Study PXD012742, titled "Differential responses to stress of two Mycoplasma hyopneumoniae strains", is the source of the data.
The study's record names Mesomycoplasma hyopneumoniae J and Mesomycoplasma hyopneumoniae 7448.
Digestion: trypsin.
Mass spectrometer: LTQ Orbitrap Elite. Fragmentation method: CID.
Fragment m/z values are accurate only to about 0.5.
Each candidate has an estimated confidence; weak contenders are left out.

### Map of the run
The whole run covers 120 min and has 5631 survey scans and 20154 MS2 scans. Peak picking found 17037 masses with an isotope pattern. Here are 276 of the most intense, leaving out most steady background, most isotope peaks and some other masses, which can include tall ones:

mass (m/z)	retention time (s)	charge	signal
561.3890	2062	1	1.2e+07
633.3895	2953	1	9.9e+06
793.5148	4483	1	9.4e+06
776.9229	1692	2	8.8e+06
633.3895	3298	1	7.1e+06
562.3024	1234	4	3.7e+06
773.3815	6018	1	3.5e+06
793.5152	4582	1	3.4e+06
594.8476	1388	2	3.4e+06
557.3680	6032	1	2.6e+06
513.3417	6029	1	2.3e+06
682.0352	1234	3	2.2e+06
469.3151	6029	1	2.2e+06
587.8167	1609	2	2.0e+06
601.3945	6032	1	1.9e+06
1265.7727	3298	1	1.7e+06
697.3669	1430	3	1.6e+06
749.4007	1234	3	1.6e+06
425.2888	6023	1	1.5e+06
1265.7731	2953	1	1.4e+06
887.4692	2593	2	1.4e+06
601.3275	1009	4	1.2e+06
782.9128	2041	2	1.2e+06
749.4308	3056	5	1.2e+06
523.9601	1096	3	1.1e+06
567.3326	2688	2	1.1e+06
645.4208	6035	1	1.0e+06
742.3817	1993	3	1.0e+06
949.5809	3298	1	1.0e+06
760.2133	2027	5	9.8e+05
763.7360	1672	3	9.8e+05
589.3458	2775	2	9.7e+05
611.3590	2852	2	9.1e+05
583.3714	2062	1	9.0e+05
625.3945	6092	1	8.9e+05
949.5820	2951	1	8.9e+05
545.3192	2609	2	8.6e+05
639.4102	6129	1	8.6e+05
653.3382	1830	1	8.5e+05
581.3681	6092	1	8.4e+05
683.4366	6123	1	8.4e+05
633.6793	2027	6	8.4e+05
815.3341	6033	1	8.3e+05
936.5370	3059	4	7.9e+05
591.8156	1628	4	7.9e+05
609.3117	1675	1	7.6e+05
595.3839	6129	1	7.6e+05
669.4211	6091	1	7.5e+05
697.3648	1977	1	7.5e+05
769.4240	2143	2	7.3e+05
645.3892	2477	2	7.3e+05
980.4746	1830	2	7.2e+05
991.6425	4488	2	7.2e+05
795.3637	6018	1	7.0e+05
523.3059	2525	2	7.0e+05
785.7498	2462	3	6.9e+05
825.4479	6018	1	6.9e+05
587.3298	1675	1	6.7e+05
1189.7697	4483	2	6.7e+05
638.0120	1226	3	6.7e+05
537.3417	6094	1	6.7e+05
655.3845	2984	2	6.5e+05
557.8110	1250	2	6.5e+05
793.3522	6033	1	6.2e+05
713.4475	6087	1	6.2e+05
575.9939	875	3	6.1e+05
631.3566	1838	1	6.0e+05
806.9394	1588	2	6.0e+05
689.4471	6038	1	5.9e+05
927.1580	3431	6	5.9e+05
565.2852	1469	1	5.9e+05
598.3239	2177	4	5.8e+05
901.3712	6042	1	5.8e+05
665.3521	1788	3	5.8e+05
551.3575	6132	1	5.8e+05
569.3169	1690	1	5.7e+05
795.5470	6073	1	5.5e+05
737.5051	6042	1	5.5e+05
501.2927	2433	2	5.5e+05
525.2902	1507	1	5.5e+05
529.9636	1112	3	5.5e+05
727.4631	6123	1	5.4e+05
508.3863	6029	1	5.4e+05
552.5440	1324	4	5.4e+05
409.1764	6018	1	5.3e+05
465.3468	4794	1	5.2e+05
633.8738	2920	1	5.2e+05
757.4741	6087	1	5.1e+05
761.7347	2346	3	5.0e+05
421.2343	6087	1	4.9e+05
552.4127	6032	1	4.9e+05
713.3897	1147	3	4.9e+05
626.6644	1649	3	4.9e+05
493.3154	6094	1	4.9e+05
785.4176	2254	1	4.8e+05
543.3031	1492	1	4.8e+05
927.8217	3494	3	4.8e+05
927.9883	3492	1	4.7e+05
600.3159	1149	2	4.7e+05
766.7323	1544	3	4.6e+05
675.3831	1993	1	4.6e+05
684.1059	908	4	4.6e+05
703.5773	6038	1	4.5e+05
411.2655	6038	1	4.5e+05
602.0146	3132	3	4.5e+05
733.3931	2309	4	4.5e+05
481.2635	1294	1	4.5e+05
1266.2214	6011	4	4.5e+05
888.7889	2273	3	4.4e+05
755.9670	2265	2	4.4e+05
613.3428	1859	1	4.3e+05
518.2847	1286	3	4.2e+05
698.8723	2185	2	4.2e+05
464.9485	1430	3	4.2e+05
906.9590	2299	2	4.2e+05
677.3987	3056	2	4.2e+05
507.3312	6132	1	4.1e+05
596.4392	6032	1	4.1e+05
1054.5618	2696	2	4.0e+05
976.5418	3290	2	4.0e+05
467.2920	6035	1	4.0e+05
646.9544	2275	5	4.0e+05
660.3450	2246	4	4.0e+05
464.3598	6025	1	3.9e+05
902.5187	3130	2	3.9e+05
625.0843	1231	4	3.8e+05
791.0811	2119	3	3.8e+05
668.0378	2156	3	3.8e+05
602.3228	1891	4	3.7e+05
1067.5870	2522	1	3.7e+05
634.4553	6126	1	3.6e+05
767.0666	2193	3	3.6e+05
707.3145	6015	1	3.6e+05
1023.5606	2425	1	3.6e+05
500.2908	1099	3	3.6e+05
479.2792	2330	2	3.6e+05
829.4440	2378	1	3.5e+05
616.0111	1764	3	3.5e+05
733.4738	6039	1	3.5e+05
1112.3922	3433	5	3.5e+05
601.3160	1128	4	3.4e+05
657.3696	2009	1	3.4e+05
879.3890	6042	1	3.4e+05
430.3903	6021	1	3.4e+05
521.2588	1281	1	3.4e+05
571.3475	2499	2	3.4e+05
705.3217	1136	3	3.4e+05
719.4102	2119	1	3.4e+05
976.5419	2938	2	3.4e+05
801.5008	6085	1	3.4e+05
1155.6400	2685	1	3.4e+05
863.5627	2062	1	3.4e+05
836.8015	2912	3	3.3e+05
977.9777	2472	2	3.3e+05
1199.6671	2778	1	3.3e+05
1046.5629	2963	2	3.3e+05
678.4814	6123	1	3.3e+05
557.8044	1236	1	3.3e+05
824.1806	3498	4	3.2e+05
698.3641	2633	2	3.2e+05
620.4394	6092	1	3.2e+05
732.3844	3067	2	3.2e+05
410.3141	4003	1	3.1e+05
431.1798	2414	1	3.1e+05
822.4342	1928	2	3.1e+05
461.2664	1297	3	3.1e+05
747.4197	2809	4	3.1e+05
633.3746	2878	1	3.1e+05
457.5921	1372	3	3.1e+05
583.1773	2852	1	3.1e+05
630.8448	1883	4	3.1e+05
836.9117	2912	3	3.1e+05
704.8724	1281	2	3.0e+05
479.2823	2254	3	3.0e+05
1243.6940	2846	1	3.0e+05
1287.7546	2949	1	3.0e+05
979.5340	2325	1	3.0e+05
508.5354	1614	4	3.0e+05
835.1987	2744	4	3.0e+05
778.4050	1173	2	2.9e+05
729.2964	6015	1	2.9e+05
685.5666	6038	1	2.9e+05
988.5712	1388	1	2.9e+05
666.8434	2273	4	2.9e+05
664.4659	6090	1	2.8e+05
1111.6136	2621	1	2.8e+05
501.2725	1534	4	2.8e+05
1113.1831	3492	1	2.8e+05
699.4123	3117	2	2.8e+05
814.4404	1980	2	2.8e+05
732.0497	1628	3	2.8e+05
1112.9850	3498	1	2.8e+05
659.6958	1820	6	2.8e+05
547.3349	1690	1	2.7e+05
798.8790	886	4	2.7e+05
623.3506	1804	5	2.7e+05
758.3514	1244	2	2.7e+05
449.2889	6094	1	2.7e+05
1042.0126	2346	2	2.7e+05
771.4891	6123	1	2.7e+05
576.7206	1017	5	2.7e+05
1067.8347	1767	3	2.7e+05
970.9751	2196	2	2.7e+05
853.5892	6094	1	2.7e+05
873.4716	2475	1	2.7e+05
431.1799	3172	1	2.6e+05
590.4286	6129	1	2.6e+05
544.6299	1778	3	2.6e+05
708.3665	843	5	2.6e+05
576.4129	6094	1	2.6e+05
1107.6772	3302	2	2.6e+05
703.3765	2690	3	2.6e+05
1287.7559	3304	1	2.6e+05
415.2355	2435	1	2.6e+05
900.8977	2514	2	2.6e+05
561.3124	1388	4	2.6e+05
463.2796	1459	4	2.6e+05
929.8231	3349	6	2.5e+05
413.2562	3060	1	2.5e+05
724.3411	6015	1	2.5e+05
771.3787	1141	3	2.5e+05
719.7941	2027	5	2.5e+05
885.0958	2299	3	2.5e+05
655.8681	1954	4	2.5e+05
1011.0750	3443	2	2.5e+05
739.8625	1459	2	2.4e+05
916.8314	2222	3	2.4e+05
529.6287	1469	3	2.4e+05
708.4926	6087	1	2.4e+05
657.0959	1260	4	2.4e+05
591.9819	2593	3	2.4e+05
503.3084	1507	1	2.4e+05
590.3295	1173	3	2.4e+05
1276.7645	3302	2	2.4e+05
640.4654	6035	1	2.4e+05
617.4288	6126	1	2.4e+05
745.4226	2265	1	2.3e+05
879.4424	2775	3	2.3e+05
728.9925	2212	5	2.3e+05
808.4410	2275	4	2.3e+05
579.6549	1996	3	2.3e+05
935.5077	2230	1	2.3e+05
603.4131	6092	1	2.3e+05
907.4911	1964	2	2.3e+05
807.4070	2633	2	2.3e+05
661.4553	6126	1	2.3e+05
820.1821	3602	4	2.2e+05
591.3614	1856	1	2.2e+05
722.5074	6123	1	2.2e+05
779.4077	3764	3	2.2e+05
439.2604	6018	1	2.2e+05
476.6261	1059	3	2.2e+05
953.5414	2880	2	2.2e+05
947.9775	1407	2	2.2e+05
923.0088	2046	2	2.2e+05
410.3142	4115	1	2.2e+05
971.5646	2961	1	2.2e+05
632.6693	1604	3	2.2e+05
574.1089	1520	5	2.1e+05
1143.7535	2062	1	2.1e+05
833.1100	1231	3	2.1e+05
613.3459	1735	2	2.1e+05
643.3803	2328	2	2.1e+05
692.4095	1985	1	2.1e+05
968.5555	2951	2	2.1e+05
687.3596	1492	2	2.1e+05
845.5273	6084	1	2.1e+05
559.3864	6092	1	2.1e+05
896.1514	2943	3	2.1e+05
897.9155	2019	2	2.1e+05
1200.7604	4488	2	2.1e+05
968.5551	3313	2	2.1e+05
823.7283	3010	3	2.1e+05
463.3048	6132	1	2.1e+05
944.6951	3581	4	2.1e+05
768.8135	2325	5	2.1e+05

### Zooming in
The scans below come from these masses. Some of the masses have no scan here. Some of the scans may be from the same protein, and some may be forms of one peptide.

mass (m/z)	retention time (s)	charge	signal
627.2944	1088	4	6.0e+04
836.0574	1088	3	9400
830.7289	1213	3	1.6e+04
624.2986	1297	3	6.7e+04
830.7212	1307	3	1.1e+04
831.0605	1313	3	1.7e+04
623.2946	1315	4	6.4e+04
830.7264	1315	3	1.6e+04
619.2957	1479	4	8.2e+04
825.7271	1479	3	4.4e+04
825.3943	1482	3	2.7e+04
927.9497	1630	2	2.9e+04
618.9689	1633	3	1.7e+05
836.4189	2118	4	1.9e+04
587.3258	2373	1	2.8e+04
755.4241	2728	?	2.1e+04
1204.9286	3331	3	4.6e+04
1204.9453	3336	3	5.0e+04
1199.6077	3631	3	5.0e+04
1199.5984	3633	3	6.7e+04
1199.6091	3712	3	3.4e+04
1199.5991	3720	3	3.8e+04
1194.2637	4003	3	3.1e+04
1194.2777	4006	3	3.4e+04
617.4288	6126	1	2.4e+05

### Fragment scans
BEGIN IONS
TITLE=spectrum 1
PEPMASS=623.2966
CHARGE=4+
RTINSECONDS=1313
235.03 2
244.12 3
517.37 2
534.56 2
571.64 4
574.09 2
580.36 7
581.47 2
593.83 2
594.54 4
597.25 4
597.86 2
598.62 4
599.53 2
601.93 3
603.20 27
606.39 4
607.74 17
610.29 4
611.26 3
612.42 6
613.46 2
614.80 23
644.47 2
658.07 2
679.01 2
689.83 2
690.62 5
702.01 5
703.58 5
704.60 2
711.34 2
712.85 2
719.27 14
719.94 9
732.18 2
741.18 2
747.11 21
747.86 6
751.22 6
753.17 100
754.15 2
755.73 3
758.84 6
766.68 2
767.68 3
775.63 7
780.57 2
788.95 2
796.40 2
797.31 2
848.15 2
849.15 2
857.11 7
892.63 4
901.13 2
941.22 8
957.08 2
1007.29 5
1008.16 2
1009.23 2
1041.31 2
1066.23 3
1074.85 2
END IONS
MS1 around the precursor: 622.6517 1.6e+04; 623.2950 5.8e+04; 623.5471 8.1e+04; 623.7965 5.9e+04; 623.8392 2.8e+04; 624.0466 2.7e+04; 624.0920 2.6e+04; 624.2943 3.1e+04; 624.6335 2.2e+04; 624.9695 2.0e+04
Possible identities:
#1 SMTSGRGTYQM[Oxidation]QFNHYEIVPK, 0.50
#2 SM[Oxidation]TSGRGTYQMQFNHYEIVPK, 0.40
The fragments leave the site open.
Source protein: Elongation factor G (fusA, Q4A8T7)
Ion assignments, taking the likeliest candidate:
244.12: y2
603.20: b6-NH3
711.34: y11²⁺
775.63: y12²⁺
857.11: y13²⁺

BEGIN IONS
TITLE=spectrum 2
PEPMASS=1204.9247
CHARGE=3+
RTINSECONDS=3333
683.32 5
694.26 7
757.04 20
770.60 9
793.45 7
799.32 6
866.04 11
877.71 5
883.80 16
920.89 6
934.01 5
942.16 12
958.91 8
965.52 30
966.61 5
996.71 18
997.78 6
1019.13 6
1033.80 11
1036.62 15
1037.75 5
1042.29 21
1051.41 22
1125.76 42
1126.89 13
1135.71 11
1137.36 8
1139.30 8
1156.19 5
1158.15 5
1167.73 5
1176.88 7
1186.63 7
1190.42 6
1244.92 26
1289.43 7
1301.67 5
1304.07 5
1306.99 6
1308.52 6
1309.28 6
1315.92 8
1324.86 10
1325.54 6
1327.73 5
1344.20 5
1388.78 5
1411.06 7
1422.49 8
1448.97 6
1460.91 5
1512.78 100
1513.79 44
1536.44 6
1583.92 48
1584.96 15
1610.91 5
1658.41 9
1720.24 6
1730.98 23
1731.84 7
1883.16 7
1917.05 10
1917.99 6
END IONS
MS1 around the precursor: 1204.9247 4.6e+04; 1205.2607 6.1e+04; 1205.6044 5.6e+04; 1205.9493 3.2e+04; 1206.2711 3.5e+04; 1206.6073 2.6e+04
Possible identities:
#1 ARDAVGTVLLEPIM[Oxidation]DVSVFAPSEYAGDVM[Oxidation]GDLSR, 0.90
Source protein: Elongation factor G (fusA, Q4A8T7)
Ion assignments:
757.04: y14²⁺
770.60: b8
793.45: y7
866.04: y16²⁺
883.80: b17-H2O²⁺ or b9
942.16: b18²⁺
965.52: y9
966.61: y9 M+1
996.71: b10
997.78: b10 M+1
1036.62: y10
1037.75: y10 M+1
1042.29: b20-H2O²⁺
1051.41: b20²⁺
1125.76: b11
1126.89: b11 M+1
1244.92: y23²⁺
1289.43: b24²⁺
1315.92: b25-H2O²⁺
1324.86: b25²⁺
1411.06: b27²⁺
1422.49: y26²⁺
1512.78: y14
1513.79: y14 M+1
1583.92: y15
1584.96: y15 M+1
1610.91: b31-H2O²⁺
1720.24: b33²⁺
1730.98: y16
1731.84: y16 M+1
1883.16: b18
1917.05: y18
1917.99: y18 M+1

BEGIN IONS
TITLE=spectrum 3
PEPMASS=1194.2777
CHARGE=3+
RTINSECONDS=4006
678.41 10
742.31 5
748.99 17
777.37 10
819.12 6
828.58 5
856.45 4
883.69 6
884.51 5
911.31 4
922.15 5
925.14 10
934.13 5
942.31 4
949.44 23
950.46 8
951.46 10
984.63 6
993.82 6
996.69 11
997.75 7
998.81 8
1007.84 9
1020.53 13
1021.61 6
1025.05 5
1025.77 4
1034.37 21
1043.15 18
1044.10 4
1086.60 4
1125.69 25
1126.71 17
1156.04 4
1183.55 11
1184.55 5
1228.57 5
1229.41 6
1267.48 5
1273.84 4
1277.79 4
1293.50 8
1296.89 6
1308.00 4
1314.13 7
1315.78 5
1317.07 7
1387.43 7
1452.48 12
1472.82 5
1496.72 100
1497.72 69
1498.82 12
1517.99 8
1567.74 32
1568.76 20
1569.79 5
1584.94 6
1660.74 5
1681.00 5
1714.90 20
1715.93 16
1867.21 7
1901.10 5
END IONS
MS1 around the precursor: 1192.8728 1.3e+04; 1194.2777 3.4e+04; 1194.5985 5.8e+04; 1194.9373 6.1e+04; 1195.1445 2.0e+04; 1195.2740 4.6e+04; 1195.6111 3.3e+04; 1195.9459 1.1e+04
Against scan 2, the neutral mass is about 31.94 Da lighter. Recurring here: scan 2's b10 and b11. Moved by the same mass, divided by the ion's charge: scan 2's y23²⁺ to 1228.57.
Possible identities:
#1 ARDAVGTVLLEPIMDVSVFAPSEYAGDVMGDLSR, 0.90
Source protein: Elongation factor G (fusA, Q4A8T7)
Ion assignments:
678.41: y6
748.99: y14²⁺
777.37: y7
883.69: b9
925.14: b18-H2O²⁺
934.13: b18²⁺
949.44: y9
950.46: y9 M+1
996.69: b10
997.75: b10 M+1
1007.84: b19²⁺
1020.53: y10
1021.61: y10 M+1
1034.37: b20-H2O²⁺
1043.15: b20²⁺
1125.69: b11
1126.71: b11 M+1
1183.55: y11
1184.55: y11 M+1
1228.57: y23²⁺
1293.50: y24²⁺
1452.48: b28²⁺
1496.72: y14
1497.72: y14 M+1
1517.99: b29²⁺
1567.74: y15
1568.76: y15 M+1
1681.00: b16
1714.90: y16
1715.93: y16 M+1

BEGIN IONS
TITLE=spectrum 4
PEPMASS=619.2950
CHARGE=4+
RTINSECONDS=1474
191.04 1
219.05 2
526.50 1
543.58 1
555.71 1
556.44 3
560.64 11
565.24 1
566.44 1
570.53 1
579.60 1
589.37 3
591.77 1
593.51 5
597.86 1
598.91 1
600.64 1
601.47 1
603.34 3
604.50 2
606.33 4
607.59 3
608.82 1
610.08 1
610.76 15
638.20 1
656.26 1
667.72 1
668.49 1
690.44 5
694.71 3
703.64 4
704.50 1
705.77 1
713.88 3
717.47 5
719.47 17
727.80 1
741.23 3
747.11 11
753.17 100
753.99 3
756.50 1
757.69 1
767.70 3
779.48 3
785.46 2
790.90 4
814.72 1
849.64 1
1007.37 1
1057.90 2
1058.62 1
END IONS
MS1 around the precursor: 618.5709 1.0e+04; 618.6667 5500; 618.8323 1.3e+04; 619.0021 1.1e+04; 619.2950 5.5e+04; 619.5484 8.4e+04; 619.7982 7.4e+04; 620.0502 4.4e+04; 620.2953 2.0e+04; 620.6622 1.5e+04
Possible identities:
#1 SMTSGRGTYQMQFNHYEIVPK, 0.90
Source protein: Elongation factor G (fusA, Q4A8T7)
Ion assignments:
560.64: y13-H2O³⁺ or y13-NH3³⁺
603.34: b6-NH3
703.64: y11²⁺
719.47: y18³⁺
747.11: y19-H2O³⁺ or y19-NH3³⁺
753.17: y19³⁺
767.70: y12²⁺

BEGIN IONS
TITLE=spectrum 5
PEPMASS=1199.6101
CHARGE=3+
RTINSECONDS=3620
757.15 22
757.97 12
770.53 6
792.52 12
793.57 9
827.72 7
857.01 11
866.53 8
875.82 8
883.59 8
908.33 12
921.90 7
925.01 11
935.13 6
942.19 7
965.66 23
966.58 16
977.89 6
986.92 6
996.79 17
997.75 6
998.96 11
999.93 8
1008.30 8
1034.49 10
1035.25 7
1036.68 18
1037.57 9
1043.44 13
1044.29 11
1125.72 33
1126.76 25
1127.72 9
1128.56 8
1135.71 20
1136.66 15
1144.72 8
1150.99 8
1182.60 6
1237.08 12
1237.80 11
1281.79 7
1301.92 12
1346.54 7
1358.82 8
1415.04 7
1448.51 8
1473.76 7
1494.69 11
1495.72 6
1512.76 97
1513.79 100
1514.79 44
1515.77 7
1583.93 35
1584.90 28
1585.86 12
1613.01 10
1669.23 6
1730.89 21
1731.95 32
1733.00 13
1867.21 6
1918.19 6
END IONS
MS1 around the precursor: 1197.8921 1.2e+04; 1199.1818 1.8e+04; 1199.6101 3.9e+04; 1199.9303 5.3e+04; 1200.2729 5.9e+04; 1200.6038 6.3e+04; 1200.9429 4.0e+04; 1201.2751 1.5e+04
Relative to scan 2, this peptide measures about 15.94 Da lighter. Shared peaks include scan 2's b10, b11, y9, y10, y14, y14²⁺, y15 and y16. Shifted by that mass, divided by the ion's charge: that scan's b18 to 1867.21, b20²⁺ to 1043.44.
Possible identities:
#1 ARDAVGTVLLEPIMDVSVFAPSEYAGDVM[Oxidation]GDLSR, 0.90
Source protein: Elongation factor G (fusA, Q4A8T7)
Ion assignments:
757.15: y14²⁺
770.53: b8
792.52: y15²⁺
875.82: b17-H2O²⁺
883.59: b9
908.33: y8
965.66: y9
966.58: y9 M+1
996.79: b10
997.75: b10 M+1
998.96: b19-H2O²⁺
1034.49: b20-H2O²⁺
1036.68: y10
1037.57: y10 M+1
1043.44: b20²⁺
1125.72: b11
1126.76: b11 M+1
1182.60: y11-NH3
1494.69: y14-H2O
1512.76: y14
1513.79: y28²⁺
1583.93: y15
1584.90: y15 M+1
1730.89: y16
1867.21: b18

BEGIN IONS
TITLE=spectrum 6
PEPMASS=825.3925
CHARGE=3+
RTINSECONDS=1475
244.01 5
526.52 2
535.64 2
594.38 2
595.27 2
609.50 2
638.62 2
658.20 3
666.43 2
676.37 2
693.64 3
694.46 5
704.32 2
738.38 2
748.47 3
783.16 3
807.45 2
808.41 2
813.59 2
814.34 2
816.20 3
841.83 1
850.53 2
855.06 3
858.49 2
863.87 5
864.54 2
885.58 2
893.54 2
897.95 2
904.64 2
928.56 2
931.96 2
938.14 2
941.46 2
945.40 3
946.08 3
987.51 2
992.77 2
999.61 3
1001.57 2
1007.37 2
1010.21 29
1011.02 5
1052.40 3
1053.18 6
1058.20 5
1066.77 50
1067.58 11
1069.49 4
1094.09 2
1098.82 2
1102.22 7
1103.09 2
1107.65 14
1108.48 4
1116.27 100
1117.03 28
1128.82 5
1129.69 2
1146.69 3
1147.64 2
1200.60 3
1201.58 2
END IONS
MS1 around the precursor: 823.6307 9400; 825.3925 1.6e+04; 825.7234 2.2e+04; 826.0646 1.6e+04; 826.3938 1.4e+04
Possible identities:
#1 SMTSGRGTYQMQFNHYEIVPK, 0.99
Source protein: Elongation factor G (fusA, Q4A8T7)
Ion assignments:
694.46: y11-H2O²⁺
748.47: y6
855.06: b15-H2O²⁺
863.87: b15²⁺
885.58: y7
941.46: b9
945.40: b16²⁺
999.61: y8
1010.21: b17²⁺
1066.77: b18²⁺
1069.49: b10
1116.27: b19²⁺
1146.69: y9
1147.64: y9 M+1
1200.60: b11
1201.58: b11 M+1

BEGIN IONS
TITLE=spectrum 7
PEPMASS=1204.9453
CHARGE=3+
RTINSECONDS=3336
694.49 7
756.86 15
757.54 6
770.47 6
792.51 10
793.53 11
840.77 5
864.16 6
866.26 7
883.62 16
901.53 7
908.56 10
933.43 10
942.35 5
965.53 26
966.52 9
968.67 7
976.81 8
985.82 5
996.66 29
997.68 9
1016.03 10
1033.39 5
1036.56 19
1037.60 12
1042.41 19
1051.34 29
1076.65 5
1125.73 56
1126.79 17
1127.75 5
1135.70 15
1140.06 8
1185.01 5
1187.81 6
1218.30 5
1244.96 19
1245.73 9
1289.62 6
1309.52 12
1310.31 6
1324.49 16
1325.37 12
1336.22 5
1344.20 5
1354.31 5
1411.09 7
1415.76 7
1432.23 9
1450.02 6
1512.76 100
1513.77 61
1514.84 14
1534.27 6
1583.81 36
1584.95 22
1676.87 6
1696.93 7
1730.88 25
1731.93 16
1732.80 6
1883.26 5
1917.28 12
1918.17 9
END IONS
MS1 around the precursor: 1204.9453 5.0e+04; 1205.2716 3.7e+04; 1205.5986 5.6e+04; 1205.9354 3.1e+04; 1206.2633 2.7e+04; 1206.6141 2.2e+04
Same precursor as scan 2 and at about the same time. Recurring here: scan 2's y7, y9, y10, y14, y14²⁺, y15, y16 and y23²⁺.
Possible identities:
#1 ARDAVGTVLLEPIM[Oxidation]DVSVFAPSEYAGDVM[Oxidation]GDLSR, 0.90
Source protein: Elongation factor G (fusA, Q4A8T7)
Ion assignments:
694.49: y6
756.86: y14²⁺
770.47: b8
792.51: y15²⁺
793.53: y7
883.62: b9
908.56: y8
942.35: b18²⁺
965.53: y9
966.52: y9 M+1
968.67: a10
996.66: b10
997.68: b10 M+1
1016.03: b19²⁺
1036.56: y10
1037.60: y10 M+1
1051.34: b20²⁺
1125.73: b11
1126.79: b11 M+1
1244.96: y23²⁺
1309.52: y24²⁺
1415.76: y13
1512.76: y14
1513.77: y14 M+1
1583.81: y15
1584.95: y15 M+1
1696.93: b16
1730.88: y16
1731.93: y16 M+1

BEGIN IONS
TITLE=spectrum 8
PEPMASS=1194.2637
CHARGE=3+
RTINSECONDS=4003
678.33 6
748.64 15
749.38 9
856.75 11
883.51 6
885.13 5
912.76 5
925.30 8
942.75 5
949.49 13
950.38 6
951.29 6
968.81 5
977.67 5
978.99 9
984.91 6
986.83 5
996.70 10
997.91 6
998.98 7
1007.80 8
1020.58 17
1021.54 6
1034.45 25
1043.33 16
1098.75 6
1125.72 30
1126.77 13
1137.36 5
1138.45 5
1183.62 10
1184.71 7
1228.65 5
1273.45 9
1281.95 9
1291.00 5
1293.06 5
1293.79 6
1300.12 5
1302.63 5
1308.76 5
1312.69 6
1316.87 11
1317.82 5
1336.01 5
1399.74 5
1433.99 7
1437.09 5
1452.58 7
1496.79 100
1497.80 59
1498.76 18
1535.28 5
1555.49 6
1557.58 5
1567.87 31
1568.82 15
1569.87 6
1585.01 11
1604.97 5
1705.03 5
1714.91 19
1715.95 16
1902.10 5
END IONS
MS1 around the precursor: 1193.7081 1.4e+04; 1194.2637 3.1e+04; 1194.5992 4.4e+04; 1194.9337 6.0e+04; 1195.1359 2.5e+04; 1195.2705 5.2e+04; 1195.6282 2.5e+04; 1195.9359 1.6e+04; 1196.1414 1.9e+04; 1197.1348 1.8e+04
The same precursor as scan 3 and at about the same time. Recurring here: that scan's y6, y9, y10, y11, y14, y15, y16 and y23²⁺.
Possible identities:
#1 ARDAVGTVLLEPIMDVSVFAPSEYAGDVMGDLSR, 0.90
Source protein: Elongation factor G (fusA, Q4A8T7)
Ion assignments:
678.33: y6
883.51: b9
949.49: y9
950.38: y9 M+1
951.29: y18²⁺
996.70: b10
1007.80: b19²⁺
1020.58: y10
1021.54: y10 M+1
1034.45: b20-H2O²⁺ or b20-NH3²⁺
1043.33: b20²⁺
1125.72: b11
1126.77: b11 M+1
1183.62: y11
1184.71: y11 M+1
1228.65: y23²⁺
1312.69: y12
1316.87: b25²⁺
1336.01: b13
1399.74: y13
1496.79: y14
1497.80: y14 M+1
1567.87: y15
1568.82: y15 M+1
1714.91: y16
1715.95: y16 M+1

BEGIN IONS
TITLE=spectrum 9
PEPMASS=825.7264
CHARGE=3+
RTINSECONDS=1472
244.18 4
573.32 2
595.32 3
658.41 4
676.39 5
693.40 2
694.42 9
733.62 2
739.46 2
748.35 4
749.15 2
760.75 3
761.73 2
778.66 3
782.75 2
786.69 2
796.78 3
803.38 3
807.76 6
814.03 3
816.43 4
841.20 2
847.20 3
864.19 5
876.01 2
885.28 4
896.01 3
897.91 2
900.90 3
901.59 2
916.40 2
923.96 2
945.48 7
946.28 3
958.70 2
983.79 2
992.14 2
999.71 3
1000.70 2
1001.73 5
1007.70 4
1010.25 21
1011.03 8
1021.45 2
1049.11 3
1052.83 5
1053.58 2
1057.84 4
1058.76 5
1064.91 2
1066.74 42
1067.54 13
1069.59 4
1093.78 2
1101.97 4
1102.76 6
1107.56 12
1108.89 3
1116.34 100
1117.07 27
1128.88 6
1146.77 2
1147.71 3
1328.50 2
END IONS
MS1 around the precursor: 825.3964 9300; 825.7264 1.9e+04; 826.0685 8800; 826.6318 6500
Possible identities:
#1 SMTSGRGTYQMQFNHYEIVPK picked at isotope +1, 0.50
#2 SMTSGRGTYQMQFN[Deamidated]HYEIVPK, 0.40
Either deamidation, or the instrument picked a heavier isotope.
Source protein: Elongation factor G (fusA, Q4A8T7)
Ion assignments, taking the likeliest candidate:
244.18: y2
694.42: y11-H2O²⁺
748.35: y6
749.15: y6 M+1
945.48: b16²⁺
1010.25: b17²⁺
1066.74: b18²⁺
1116.34: b19²⁺
1328.50: b12

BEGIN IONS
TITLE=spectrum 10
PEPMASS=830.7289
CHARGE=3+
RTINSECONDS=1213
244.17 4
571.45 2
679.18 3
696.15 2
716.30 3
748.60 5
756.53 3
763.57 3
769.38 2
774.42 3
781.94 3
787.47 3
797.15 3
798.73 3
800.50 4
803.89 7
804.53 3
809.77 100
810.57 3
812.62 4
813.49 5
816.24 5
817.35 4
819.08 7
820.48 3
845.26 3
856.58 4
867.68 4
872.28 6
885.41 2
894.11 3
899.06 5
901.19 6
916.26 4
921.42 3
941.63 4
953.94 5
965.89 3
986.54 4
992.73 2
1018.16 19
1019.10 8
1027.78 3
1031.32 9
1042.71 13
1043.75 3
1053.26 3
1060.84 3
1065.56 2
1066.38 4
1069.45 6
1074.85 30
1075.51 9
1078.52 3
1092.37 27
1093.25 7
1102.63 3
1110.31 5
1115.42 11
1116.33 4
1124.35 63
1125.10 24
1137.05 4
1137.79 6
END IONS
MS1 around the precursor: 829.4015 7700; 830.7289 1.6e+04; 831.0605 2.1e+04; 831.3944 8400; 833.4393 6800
Relative to scan 6, the neutral mass is about 16.01 Da heavier. The peaks in common include scan 6's b10 and y7. Shifted by that mass, divided by the ion's charge: that scan's b17²⁺ to 1018.16, b18²⁺ to 1074.85, b19²⁺ to 1124.35.
Possible identities:
#1 SMTSGRGTYQM[Oxidation]QFNHYEIVPK, 0.90
Source protein: Elongation factor G (fusA, Q4A8T7)
Ion assignments:
244.17: y2
885.41: y7
1018.16: b17²⁺
1042.71: y17²⁺
1069.45: b10
1074.85: b18²⁺
1115.42: b19-H2O²⁺ or b19-NH3²⁺
1124.35: b19²⁺

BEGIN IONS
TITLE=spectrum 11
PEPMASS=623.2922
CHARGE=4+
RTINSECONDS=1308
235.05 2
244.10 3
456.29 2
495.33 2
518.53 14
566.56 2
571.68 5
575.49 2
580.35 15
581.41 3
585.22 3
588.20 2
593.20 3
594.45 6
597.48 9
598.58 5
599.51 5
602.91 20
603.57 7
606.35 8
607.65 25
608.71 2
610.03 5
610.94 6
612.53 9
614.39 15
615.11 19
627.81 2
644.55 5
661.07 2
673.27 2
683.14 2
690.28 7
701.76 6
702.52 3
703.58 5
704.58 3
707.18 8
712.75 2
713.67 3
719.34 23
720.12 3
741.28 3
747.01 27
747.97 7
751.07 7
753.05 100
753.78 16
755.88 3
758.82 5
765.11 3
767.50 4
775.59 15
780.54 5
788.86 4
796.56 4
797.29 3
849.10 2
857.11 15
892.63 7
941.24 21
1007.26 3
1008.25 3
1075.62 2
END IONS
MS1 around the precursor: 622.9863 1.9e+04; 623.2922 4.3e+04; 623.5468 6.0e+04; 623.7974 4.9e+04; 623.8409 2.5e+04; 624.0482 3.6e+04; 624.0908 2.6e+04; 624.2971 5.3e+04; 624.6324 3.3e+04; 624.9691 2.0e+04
Against scan 4, this peptide measures about 15.99 Da heavier. Shared peaks include scan 4's y11²⁺, y12²⁺, y18³⁺ and y19³⁺.
Possible identities:
#1 SM[Oxidation]TSGRGTYQMQFNHYEIVPK, 0.85
#2 SMTSGRGTYQM[Oxidation]QFNHYEIVPK, 0.10
The fragments leave the site open.
Source protein: Elongation factor G (fusA, Q4A8T7)
Ion assignments, taking the likeliest candidate:
235.05: b2
244.10: y2
456.29: y4
585.22: y5
703.58: y11²⁺
719.34: y18³⁺
753.05: y19³⁺
767.50: y12²⁺
849.10: y13²⁺

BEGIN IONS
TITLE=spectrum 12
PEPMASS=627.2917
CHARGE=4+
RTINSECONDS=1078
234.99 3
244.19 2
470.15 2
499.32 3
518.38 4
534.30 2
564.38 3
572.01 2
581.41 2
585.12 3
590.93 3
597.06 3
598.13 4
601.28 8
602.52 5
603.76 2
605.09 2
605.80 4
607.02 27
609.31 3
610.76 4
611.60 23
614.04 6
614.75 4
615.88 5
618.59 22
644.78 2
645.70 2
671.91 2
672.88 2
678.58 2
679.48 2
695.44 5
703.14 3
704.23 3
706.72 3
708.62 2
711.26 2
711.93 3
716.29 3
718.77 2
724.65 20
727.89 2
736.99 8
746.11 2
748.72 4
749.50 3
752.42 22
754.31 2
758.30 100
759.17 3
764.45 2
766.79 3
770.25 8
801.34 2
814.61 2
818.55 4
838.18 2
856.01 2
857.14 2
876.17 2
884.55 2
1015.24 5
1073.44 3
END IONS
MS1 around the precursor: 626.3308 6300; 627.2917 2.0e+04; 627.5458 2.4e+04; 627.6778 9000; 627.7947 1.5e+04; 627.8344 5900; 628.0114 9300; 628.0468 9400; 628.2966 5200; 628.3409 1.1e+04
Against scan 11, the neutral mass is about 16.00 Da heavier. Recurring here: scan 11's b2 and y2. Moved by the same mass, divided by the ion's charge: that scan's y18³⁺ to 724.65, y19³⁺ to 758.30.
Possible identities:
#1 SM[Oxidation]TSGRGTYQM[Oxidation]QFNHYEIVPK, 0.85
#2 SM[Oxidation]TSGRGTYQMQFNH[Oxidation]YEIVPK, 0.05
The fragments leave the site open.
Source protein: Elongation factor G (fusA, Q4A8T7)
Ion assignments, taking the likeliest candidate:
234.99: b2
244.19: y2
618.59: y15-H2O³⁺ or y15-NH3³⁺
724.65: y18³⁺
752.42: y19-H2O³⁺ or y19-NH3³⁺
754.31: b13²⁺
758.30: y19³⁺

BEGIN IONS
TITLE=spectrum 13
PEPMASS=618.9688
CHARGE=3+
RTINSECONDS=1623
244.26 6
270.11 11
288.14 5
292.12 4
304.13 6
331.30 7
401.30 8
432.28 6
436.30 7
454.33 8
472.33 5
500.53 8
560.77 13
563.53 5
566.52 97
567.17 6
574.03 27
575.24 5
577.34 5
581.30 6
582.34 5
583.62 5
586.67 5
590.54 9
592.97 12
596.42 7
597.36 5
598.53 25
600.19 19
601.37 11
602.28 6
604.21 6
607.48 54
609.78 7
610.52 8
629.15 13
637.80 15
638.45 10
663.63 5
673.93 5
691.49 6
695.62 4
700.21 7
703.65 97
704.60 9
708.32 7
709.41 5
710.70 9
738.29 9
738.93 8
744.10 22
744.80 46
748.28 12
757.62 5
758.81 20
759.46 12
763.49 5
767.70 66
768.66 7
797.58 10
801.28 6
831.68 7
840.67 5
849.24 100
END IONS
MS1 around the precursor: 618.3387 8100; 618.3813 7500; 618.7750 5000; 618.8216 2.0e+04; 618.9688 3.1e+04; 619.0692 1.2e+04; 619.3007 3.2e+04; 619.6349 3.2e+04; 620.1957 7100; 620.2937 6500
Compared with scan 11, this peptide measures about 635.26 Da lighter. Recurring here: that scan's y2, y11²⁺, y12²⁺ and y13²⁺.
Possible identities:
#1 GTYQMQFNHYEIVPK, 0.99
Source protein: Elongation factor G (fusA, Q4A8T7)
Ion assignments:
244.26: y2
304.13: b3-H2O
500.53: y8²⁺
566.52: y13³⁺
574.03: y9²⁺
581.30: b5
600.19: y14³⁺
637.80: y10²⁺
703.65: y11²⁺
748.28: y6
767.70: y12²⁺
797.58: b13-H2O²⁺
849.24: y13²⁺

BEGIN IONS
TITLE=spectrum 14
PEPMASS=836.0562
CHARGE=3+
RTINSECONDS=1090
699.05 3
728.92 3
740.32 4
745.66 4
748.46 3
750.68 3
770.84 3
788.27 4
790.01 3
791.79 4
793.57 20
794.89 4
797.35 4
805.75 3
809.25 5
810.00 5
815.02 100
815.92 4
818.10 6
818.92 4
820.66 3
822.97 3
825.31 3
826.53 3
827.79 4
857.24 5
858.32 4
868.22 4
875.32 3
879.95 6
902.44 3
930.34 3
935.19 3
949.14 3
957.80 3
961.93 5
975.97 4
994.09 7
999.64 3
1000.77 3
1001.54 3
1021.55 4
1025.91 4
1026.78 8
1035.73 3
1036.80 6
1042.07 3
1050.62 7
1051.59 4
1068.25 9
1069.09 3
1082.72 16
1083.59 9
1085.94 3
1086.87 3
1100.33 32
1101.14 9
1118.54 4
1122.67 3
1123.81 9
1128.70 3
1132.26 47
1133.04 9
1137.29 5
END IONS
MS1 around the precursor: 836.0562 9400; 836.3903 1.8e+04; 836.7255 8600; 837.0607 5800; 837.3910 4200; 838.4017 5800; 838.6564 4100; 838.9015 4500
Against scan 6, the neutral mass is about 31.99 Da heavier. The peaks in common include scan 6's y6. Moved by the same mass, divided by the ion's charge: scan 6's b18²⁺ to 1082.72, b19²⁺ to 1132.26.
Possible identities:
#1 SM[Oxidation]TSGRGTYQM[Oxidation]QFNHYEIVPK, 0.90
Source protein: Elongation factor G (fusA, Q4A8T7)
Ion assignments:
748.46: y6
1082.72: b18²⁺
1132.26: b19²⁺

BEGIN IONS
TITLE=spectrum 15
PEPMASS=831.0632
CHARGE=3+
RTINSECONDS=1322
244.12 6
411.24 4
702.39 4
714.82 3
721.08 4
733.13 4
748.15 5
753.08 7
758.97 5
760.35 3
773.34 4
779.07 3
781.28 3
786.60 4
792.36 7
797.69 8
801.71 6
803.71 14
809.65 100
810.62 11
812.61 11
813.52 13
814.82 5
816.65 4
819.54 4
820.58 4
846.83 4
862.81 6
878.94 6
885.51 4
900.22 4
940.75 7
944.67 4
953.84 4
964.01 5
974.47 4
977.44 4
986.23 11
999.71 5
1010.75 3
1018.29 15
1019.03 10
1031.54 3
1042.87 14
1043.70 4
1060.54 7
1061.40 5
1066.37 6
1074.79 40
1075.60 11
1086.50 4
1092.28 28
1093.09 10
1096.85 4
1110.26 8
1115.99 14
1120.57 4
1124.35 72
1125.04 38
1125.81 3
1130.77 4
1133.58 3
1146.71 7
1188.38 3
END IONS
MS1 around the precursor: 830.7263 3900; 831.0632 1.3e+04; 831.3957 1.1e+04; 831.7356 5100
Possible identities:
#1 SMTSGRGTYQM[Oxidation]Q[Deamidated]FNHYEIVPK, 0.40
#2 SMTSGRGTYQ[Deamidated]M[Oxidation]QFNHYEIVPK, 0.35
#3 SMTSGRGTYQM[Oxidation]QFN[Deamidated]HYEIVPK, 0.10
#4 SMTSGRGTYQM[Oxidation]QFNHYEIVPK picked at isotope +1, 0.05
Either deamidation, or the instrument picked a heavier isotope.
Source protein: Elongation factor G (fusA, Q4A8T7)
Ion assignments, taking the likeliest candidate:
244.12: y2
760.35: b8-H2O
803.71: b14²⁺
885.51: y7
999.71: y8
1018.29: b17²⁺
1042.87: y17²⁺
1074.79: b18²⁺
1086.50: y18²⁺
1124.35: b19²⁺
1146.71: y9

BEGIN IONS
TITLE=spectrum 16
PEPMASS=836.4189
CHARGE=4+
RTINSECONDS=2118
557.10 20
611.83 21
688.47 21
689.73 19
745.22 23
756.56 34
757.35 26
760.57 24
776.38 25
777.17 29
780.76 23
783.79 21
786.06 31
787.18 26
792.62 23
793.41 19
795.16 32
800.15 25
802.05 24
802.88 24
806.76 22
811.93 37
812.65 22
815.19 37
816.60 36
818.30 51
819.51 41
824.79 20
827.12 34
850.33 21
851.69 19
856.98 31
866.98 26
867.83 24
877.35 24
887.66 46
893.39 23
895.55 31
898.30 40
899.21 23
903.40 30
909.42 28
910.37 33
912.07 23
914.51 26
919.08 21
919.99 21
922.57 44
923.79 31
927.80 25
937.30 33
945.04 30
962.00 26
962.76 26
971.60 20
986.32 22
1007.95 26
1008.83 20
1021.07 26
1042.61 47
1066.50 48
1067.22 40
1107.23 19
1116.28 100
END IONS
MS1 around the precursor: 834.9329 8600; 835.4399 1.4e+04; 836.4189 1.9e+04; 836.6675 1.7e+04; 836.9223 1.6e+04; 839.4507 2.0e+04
Possible identities:
#1 SMTSGRGTYQMQFNHYEIVPKNISDVIVK, 0.55
Source protein: Elongation factor G (fusA, Q4A8T7), if the peptide is right
Ion assignments:
795.16: b14²⁺
887.66: y8
1007.95: y17²⁺
1066.50: b18²⁺ or b28³⁺
1116.28: b19²⁺

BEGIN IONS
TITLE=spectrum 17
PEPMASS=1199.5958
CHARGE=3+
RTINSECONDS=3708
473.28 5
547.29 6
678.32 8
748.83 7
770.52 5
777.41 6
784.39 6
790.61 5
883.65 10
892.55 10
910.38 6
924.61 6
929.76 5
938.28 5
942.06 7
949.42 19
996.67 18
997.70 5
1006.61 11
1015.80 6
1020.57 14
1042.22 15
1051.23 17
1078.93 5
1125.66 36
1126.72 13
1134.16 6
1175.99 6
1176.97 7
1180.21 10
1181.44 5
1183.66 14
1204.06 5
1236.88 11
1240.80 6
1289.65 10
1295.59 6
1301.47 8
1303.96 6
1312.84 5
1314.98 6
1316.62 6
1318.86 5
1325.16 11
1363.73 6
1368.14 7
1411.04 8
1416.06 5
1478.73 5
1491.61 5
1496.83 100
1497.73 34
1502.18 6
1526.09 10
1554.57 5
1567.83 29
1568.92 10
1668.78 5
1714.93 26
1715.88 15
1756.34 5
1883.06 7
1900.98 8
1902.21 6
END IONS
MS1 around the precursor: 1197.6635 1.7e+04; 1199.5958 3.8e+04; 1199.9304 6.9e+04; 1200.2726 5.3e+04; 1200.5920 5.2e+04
The same precursor as scan 5. A modification may sit on another residue here, which would move the fragments between the two sites. Recurring here: that scan's b8, b9, b10 and b11.
Possible identities:
#1 ARDAVGTVLLEPIM[Oxidation]DVSVFAPSEYAGDVMGDLSR, 0.98
Source protein: Elongation factor G (fusA, Q4A8T7)
Ion assignments:
473.28: y4-NH3
547.29: y5
678.32: y6
770.52: b8
777.41: y7
784.39: y15²⁺
883.65: b9
892.55: y8
949.42: y9
996.67: b10
997.70: b10 M+1
1006.61: b19-H2O²⁺
1015.80: b19²⁺
1020.57: y10
1042.22: b20-H2O²⁺
1051.23: b20²⁺
1125.66: b11
1126.72: b11 M+1
1134.16: b22-H2O²⁺
1183.66: y11
1236.88: y23²⁺
1289.65: b24²⁺
1295.59: y12-NH3
1301.47: y24²⁺
1318.86: b13-NH3
1325.16: b25²⁺
1411.04: b27²⁺
1478.73: y14-H2O
1496.83: y14
1497.73: y14 M+1
1526.09: b29²⁺
1554.57: b30²⁺
1567.83: y15
1568.92: y15 M+1
1714.93: y16
1715.88: y16 M+1
1883.06: b18
1900.98: y18

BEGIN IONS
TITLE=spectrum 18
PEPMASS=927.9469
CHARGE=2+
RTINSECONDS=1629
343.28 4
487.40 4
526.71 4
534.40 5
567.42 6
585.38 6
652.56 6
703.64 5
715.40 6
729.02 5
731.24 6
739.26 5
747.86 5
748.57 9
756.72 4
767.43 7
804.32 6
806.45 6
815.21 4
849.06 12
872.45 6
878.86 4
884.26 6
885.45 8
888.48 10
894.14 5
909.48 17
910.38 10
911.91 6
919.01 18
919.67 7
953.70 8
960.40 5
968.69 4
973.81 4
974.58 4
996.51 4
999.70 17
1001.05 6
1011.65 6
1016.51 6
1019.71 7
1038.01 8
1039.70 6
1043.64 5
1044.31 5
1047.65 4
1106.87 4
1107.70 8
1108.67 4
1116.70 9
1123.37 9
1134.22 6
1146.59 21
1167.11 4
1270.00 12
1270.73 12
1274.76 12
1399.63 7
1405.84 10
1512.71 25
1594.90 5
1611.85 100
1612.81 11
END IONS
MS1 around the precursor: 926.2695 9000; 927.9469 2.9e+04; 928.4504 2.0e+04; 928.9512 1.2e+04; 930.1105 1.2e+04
Same neutral mass as scan 13, in a different charge state and at about the same time. Shared peaks include that scan's y6, y11²⁺ and y13²⁺.
Possible identities:
#1 GTYQMQFNHYEIVPK, 0.99
Source protein: Elongation factor G (fusA, Q4A8T7)
Ion assignments:
343.28: y3
567.42: y5-H2O
585.38: y5
703.64: y11²⁺
748.57: y6
849.06: y13²⁺
885.45: y7
919.01: precursor-H2O²⁺
999.70: y8
1107.70: b9
1108.67: b9 M+1
1146.59: y9
1270.73: b10
1274.76: y10
1399.63: b11
1405.84: y11
1512.71: b12
1594.90: b13-NH3
1611.85: b13
1612.81: b13 M+1

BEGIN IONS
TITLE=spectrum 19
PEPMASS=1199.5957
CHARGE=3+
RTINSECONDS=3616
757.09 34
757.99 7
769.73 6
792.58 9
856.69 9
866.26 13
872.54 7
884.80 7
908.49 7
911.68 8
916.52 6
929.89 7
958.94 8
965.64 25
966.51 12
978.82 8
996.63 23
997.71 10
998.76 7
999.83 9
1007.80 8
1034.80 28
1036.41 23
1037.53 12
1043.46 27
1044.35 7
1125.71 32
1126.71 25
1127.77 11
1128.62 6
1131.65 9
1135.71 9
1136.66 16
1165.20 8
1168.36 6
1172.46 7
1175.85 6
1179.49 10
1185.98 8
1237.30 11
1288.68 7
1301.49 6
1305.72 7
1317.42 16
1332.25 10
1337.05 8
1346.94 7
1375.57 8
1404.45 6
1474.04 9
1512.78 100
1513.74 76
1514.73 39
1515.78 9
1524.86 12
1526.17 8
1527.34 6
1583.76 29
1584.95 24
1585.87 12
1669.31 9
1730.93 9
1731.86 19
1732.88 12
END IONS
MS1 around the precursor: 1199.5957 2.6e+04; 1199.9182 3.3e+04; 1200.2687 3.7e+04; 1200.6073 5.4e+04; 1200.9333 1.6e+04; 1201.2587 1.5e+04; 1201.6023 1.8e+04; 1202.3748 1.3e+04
Same precursor as scan 5 and at about the same time. Recurring here: that scan's y8, y9, y10, y14, y14²⁺, y15, y15²⁺ and y16.
Possible identities:
#1 ARDAVGTVLLEPIMDVSVFAPSEYAGDVM[Oxidation]GDLSR, 0.90
Source protein: Elongation factor G (fusA, Q4A8T7)
Ion assignments:
757.09: y14²⁺
792.58: y15²⁺
884.80: b17²⁺
908.49: y8
958.94: y18²⁺
965.64: y9
966.51: y9 M+1
996.63: b10
997.71: b10 M+1
1007.80: b19²⁺
1036.41: y10
1037.53: y10 M+1
1043.46: b20²⁺
1125.71: b11
1126.71: b11 M+1
1131.65: y21²⁺
1512.78: y14
1513.74: y14 M+1
1583.76: y15
1584.95: y15 M+1
1730.93: y16

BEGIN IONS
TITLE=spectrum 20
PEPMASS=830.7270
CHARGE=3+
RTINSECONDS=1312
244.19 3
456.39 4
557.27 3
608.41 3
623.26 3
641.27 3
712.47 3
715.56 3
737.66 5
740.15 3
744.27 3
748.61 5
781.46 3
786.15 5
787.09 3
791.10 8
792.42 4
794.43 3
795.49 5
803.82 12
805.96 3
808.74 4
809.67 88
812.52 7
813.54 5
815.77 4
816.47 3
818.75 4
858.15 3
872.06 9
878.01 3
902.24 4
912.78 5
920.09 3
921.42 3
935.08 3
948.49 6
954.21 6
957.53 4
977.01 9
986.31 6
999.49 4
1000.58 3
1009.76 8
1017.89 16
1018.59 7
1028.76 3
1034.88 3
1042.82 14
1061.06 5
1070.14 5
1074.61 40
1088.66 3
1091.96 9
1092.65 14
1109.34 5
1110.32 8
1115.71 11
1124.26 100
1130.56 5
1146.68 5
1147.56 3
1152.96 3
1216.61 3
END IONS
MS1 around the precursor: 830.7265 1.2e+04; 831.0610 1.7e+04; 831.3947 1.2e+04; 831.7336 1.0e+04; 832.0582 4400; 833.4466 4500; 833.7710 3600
Same precursor as scan 10, but 2 min later. A modification may sit on another residue here, which would move the fragments between the two sites. Recurring here: scan 10's b17²⁺, b18²⁺, b19²⁺ and y2.
Possible identities:
#1 SM[Oxidation]TSGRGTYQMQFNHYEIVPK, 0.80
#2 SMTSGRGTYQM[Oxidation]QFNHYEIVPK, 0.20
The fragments leave the site open.
Source protein: Elongation factor G (fusA, Q4A8T7)
Ion assignments, taking the likeliest candidate:
244.19: y2
456.39: y4
748.61: y6
803.82: b14²⁺
872.06: b15²⁺
957.53: b9
999.49: y8
1000.58: y8 M+1
1009.76: b17-NH3²⁺
1017.89: b17²⁺
1074.61: b18²⁺
1124.26: b19²⁺
1146.68: y9
1147.56: y9 M+1
1216.61: b11

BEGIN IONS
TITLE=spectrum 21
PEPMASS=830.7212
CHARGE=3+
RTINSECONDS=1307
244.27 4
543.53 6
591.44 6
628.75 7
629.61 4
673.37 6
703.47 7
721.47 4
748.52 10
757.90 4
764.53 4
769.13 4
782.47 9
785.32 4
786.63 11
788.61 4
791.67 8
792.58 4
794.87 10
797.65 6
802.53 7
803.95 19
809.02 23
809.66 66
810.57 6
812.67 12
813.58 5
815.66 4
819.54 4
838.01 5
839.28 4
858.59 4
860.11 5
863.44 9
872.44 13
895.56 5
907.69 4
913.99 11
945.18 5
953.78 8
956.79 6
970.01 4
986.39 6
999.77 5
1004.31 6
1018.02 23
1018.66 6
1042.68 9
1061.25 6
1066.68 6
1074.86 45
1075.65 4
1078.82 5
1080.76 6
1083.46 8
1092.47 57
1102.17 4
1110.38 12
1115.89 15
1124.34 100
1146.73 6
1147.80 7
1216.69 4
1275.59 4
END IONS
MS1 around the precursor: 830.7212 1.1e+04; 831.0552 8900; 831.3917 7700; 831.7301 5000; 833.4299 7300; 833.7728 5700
Possible identities:
#1 SM[Oxidation]TSGRGTYQMQFNHYEIVPK, 0.50
#2 SMTSGRGTYQM[Oxidation]QFNHYEIVPK, 0.40
The fragments leave the site open.
Source protein: Elongation factor G (fusA, Q4A8T7)
Ion assignments, taking the likeliest candidate:
244.27: y2
543.53: b10²⁺
703.47: y11²⁺
748.52: y6
782.47: b20³⁺
953.78: b16²⁺
1018.02: b17²⁺
1074.86: b18²⁺
1124.34: b19²⁺
1146.73: y9
1216.69: b11

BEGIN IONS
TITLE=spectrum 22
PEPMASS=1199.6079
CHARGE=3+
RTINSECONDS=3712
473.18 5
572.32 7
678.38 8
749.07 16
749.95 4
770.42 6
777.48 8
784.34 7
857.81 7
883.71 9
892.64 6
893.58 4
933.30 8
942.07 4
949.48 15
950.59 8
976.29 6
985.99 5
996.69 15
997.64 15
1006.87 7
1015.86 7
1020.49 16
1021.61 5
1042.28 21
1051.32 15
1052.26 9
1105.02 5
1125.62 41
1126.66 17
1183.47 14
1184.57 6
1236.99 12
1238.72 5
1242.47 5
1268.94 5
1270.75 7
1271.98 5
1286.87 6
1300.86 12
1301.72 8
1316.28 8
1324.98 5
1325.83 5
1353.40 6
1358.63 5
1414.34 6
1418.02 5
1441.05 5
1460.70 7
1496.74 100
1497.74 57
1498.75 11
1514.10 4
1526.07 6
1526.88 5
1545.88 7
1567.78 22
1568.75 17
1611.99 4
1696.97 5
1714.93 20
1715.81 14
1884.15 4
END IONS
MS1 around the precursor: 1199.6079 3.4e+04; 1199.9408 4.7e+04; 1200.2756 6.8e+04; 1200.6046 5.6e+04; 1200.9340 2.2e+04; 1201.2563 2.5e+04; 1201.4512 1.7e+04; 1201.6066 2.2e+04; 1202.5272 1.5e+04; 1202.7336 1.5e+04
Same precursor as scan 5, but 2 min later. A modification may sit on another residue here, which would move the fragments between the two sites. Shared peaks include that scan's b8, b10 and b11.
Possible identities:
#1 ARDAVGTVLLEPIM[Oxidation]DVSVFAPSEYAGDVMGDLSR, 0.98
Source protein: Elongation factor G (fusA, Q4A8T7)
Ion assignments:
678.38: y6
749.07: y14²⁺
770.42: b8
777.48: y7
784.34: y15²⁺
883.71: b17-H2O²⁺ or b9
949.48: y9
950.59: y9 M+1
996.69: b10
1015.86: b19²⁺
1020.49: y10
1021.61: y10 M+1
1042.28: b20-H2O²⁺
1051.32: b20²⁺
1125.62: b11
1126.66: b11 M+1
1183.47: y11
1184.57: y11 M+1
1236.99: y23²⁺
1324.98: b25²⁺
1353.40: b26²⁺
1414.34: y26²⁺
1496.74: y14
1497.74: y14 M+1
1526.07: b29²⁺
1567.78: y15
1568.75: y15 M+1
1611.99: b31²⁺
1696.97: b16
1714.93: y16
1715.81: y16 M+1

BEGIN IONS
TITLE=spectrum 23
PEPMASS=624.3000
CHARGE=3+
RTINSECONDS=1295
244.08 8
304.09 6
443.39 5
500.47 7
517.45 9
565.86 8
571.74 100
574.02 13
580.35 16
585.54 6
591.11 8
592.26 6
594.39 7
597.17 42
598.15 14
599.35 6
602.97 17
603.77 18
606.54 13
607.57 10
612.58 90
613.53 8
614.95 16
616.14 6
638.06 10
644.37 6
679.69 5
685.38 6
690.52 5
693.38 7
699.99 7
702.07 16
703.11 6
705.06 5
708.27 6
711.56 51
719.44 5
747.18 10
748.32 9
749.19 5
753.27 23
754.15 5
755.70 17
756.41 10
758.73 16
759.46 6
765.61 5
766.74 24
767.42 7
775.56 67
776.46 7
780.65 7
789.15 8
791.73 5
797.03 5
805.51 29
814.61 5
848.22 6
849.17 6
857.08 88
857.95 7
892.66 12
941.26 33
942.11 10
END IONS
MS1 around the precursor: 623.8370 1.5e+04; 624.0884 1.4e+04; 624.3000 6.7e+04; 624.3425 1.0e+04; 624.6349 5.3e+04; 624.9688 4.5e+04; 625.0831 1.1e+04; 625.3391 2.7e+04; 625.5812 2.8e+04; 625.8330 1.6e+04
Compared with scan 13, this peptide measures about 15.99 Da heavier. Shared peaks include scan 13's y2, y8²⁺, y9²⁺ and y10²⁺. Moved by the same mass, divided by the ion's charge: that scan's b5 to 597.17, y11²⁺ to 711.56, y12²⁺ to 775.56, y13²⁺ to 857.08, y13³⁺ to 571.74.
Possible identities:
#1 GTYQM[Oxidation]QFNHYEIVPK, 0.99
Source protein: Elongation factor G (fusA, Q4A8T7)
Ion assignments:
244.08: y2
304.09: b3-H2O
443.39: y7²⁺
500.47: y8²⁺
517.45: y12³⁺
571.74: y13³⁺
574.02: y9²⁺
580.35: b5-NH3
585.54: y5
597.17: b5
598.15: b5 M+1
638.06: y10²⁺
711.56: y11²⁺
775.56: y12²⁺
805.51: b13-H2O²⁺
814.61: b13²⁺
857.08: y13²⁺

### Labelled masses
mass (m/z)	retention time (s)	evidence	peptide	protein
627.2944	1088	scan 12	SM[Oxidation]TSGRGTYQM[Oxidation]QFNHYEIVPK (site uncertain)	fusA
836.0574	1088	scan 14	SM[Oxidation]TSGRGTYQM[Oxidation]QFNHYEIVPK	fusA
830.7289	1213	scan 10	SMTSGRGTYQM[Oxidation]QFNHYEIVPK	fusA
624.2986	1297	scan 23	GTYQM[Oxidation]QFNHYEIVPK	fusA
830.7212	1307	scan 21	SM[Oxidation]TSGRGTYQMQFNHYEIVPK (site uncertain)	fusA
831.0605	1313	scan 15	SMTSGRGTYQM[Oxidation]Q[Deamidated]FNHYEIVPK (uncertain)	fusA
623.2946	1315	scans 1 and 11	SM[Oxidation]TSGRGTYQMQFNHYEIVPK (site uncertain)	fusA
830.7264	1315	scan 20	SM[Oxidation]TSGRGTYQMQFNHYEIVPK (site uncertain)	fusA
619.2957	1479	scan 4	SMTSGRGTYQMQFNHYEIVPK	fusA
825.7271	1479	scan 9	SMTSGRGTYQMQFNHYEIVPK picked at isotope +1 (uncertain)	fusA
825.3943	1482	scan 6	SMTSGRGTYQMQFNHYEIVPK	fusA
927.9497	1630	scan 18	GTYQMQFNHYEIVPK	fusA
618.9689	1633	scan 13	GTYQMQFNHYEIVPK	fusA
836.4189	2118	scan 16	SMTSGRGTYQMQFNHYEIVPKNISDVIVK (uncertain)	fusA, if the peptide is right
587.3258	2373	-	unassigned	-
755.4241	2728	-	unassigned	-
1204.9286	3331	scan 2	ARDAVGTVLLEPIM[Oxidation]DVSVFAPSEYAGDVM[Oxidation]GDLSR	fusA
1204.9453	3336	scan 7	ARDAVGTVLLEPIM[Oxidation]DVSVFAPSEYAGDVM[Oxidation]GDLSR	fusA
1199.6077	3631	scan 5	ARDAVGTVLLEPIMDVSVFAPSEYAGDVM[Oxidation]GDLSR	fusA
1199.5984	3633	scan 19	ARDAVGTVLLEPIMDVSVFAPSEYAGDVM[Oxidation]GDLSR	fusA
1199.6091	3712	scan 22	ARDAVGTVLLEPIM[Oxidation]DVSVFAPSEYAGDVMGDLSR	fusA
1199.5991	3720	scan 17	ARDAVGTVLLEPIM[Oxidation]DVSVFAPSEYAGDVMGDLSR	fusA
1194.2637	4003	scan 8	ARDAVGTVLLEPIMDVSVFAPSEYAGDVMGDLSR	fusA
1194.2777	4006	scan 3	ARDAVGTVLLEPIMDVSVFAPSEYAGDVMGDLSR	fusA
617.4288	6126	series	probably a PEG-type polymer or detergent, one of a series 44.026 Da apart in neutral mass	-

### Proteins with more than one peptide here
- Scans 1, 2, 3, 4, 5, 6, 7, 8, 9, 10, 11, 12, 13, 14, 15, 17, 18, 19, 20, 21, 22 and 23: 3 peptides of Elongation factor G (fusA, Q4A8T7). These scans cover residues 589-622 and 658-678 of its 694 residues. Scan 16 may belong here too.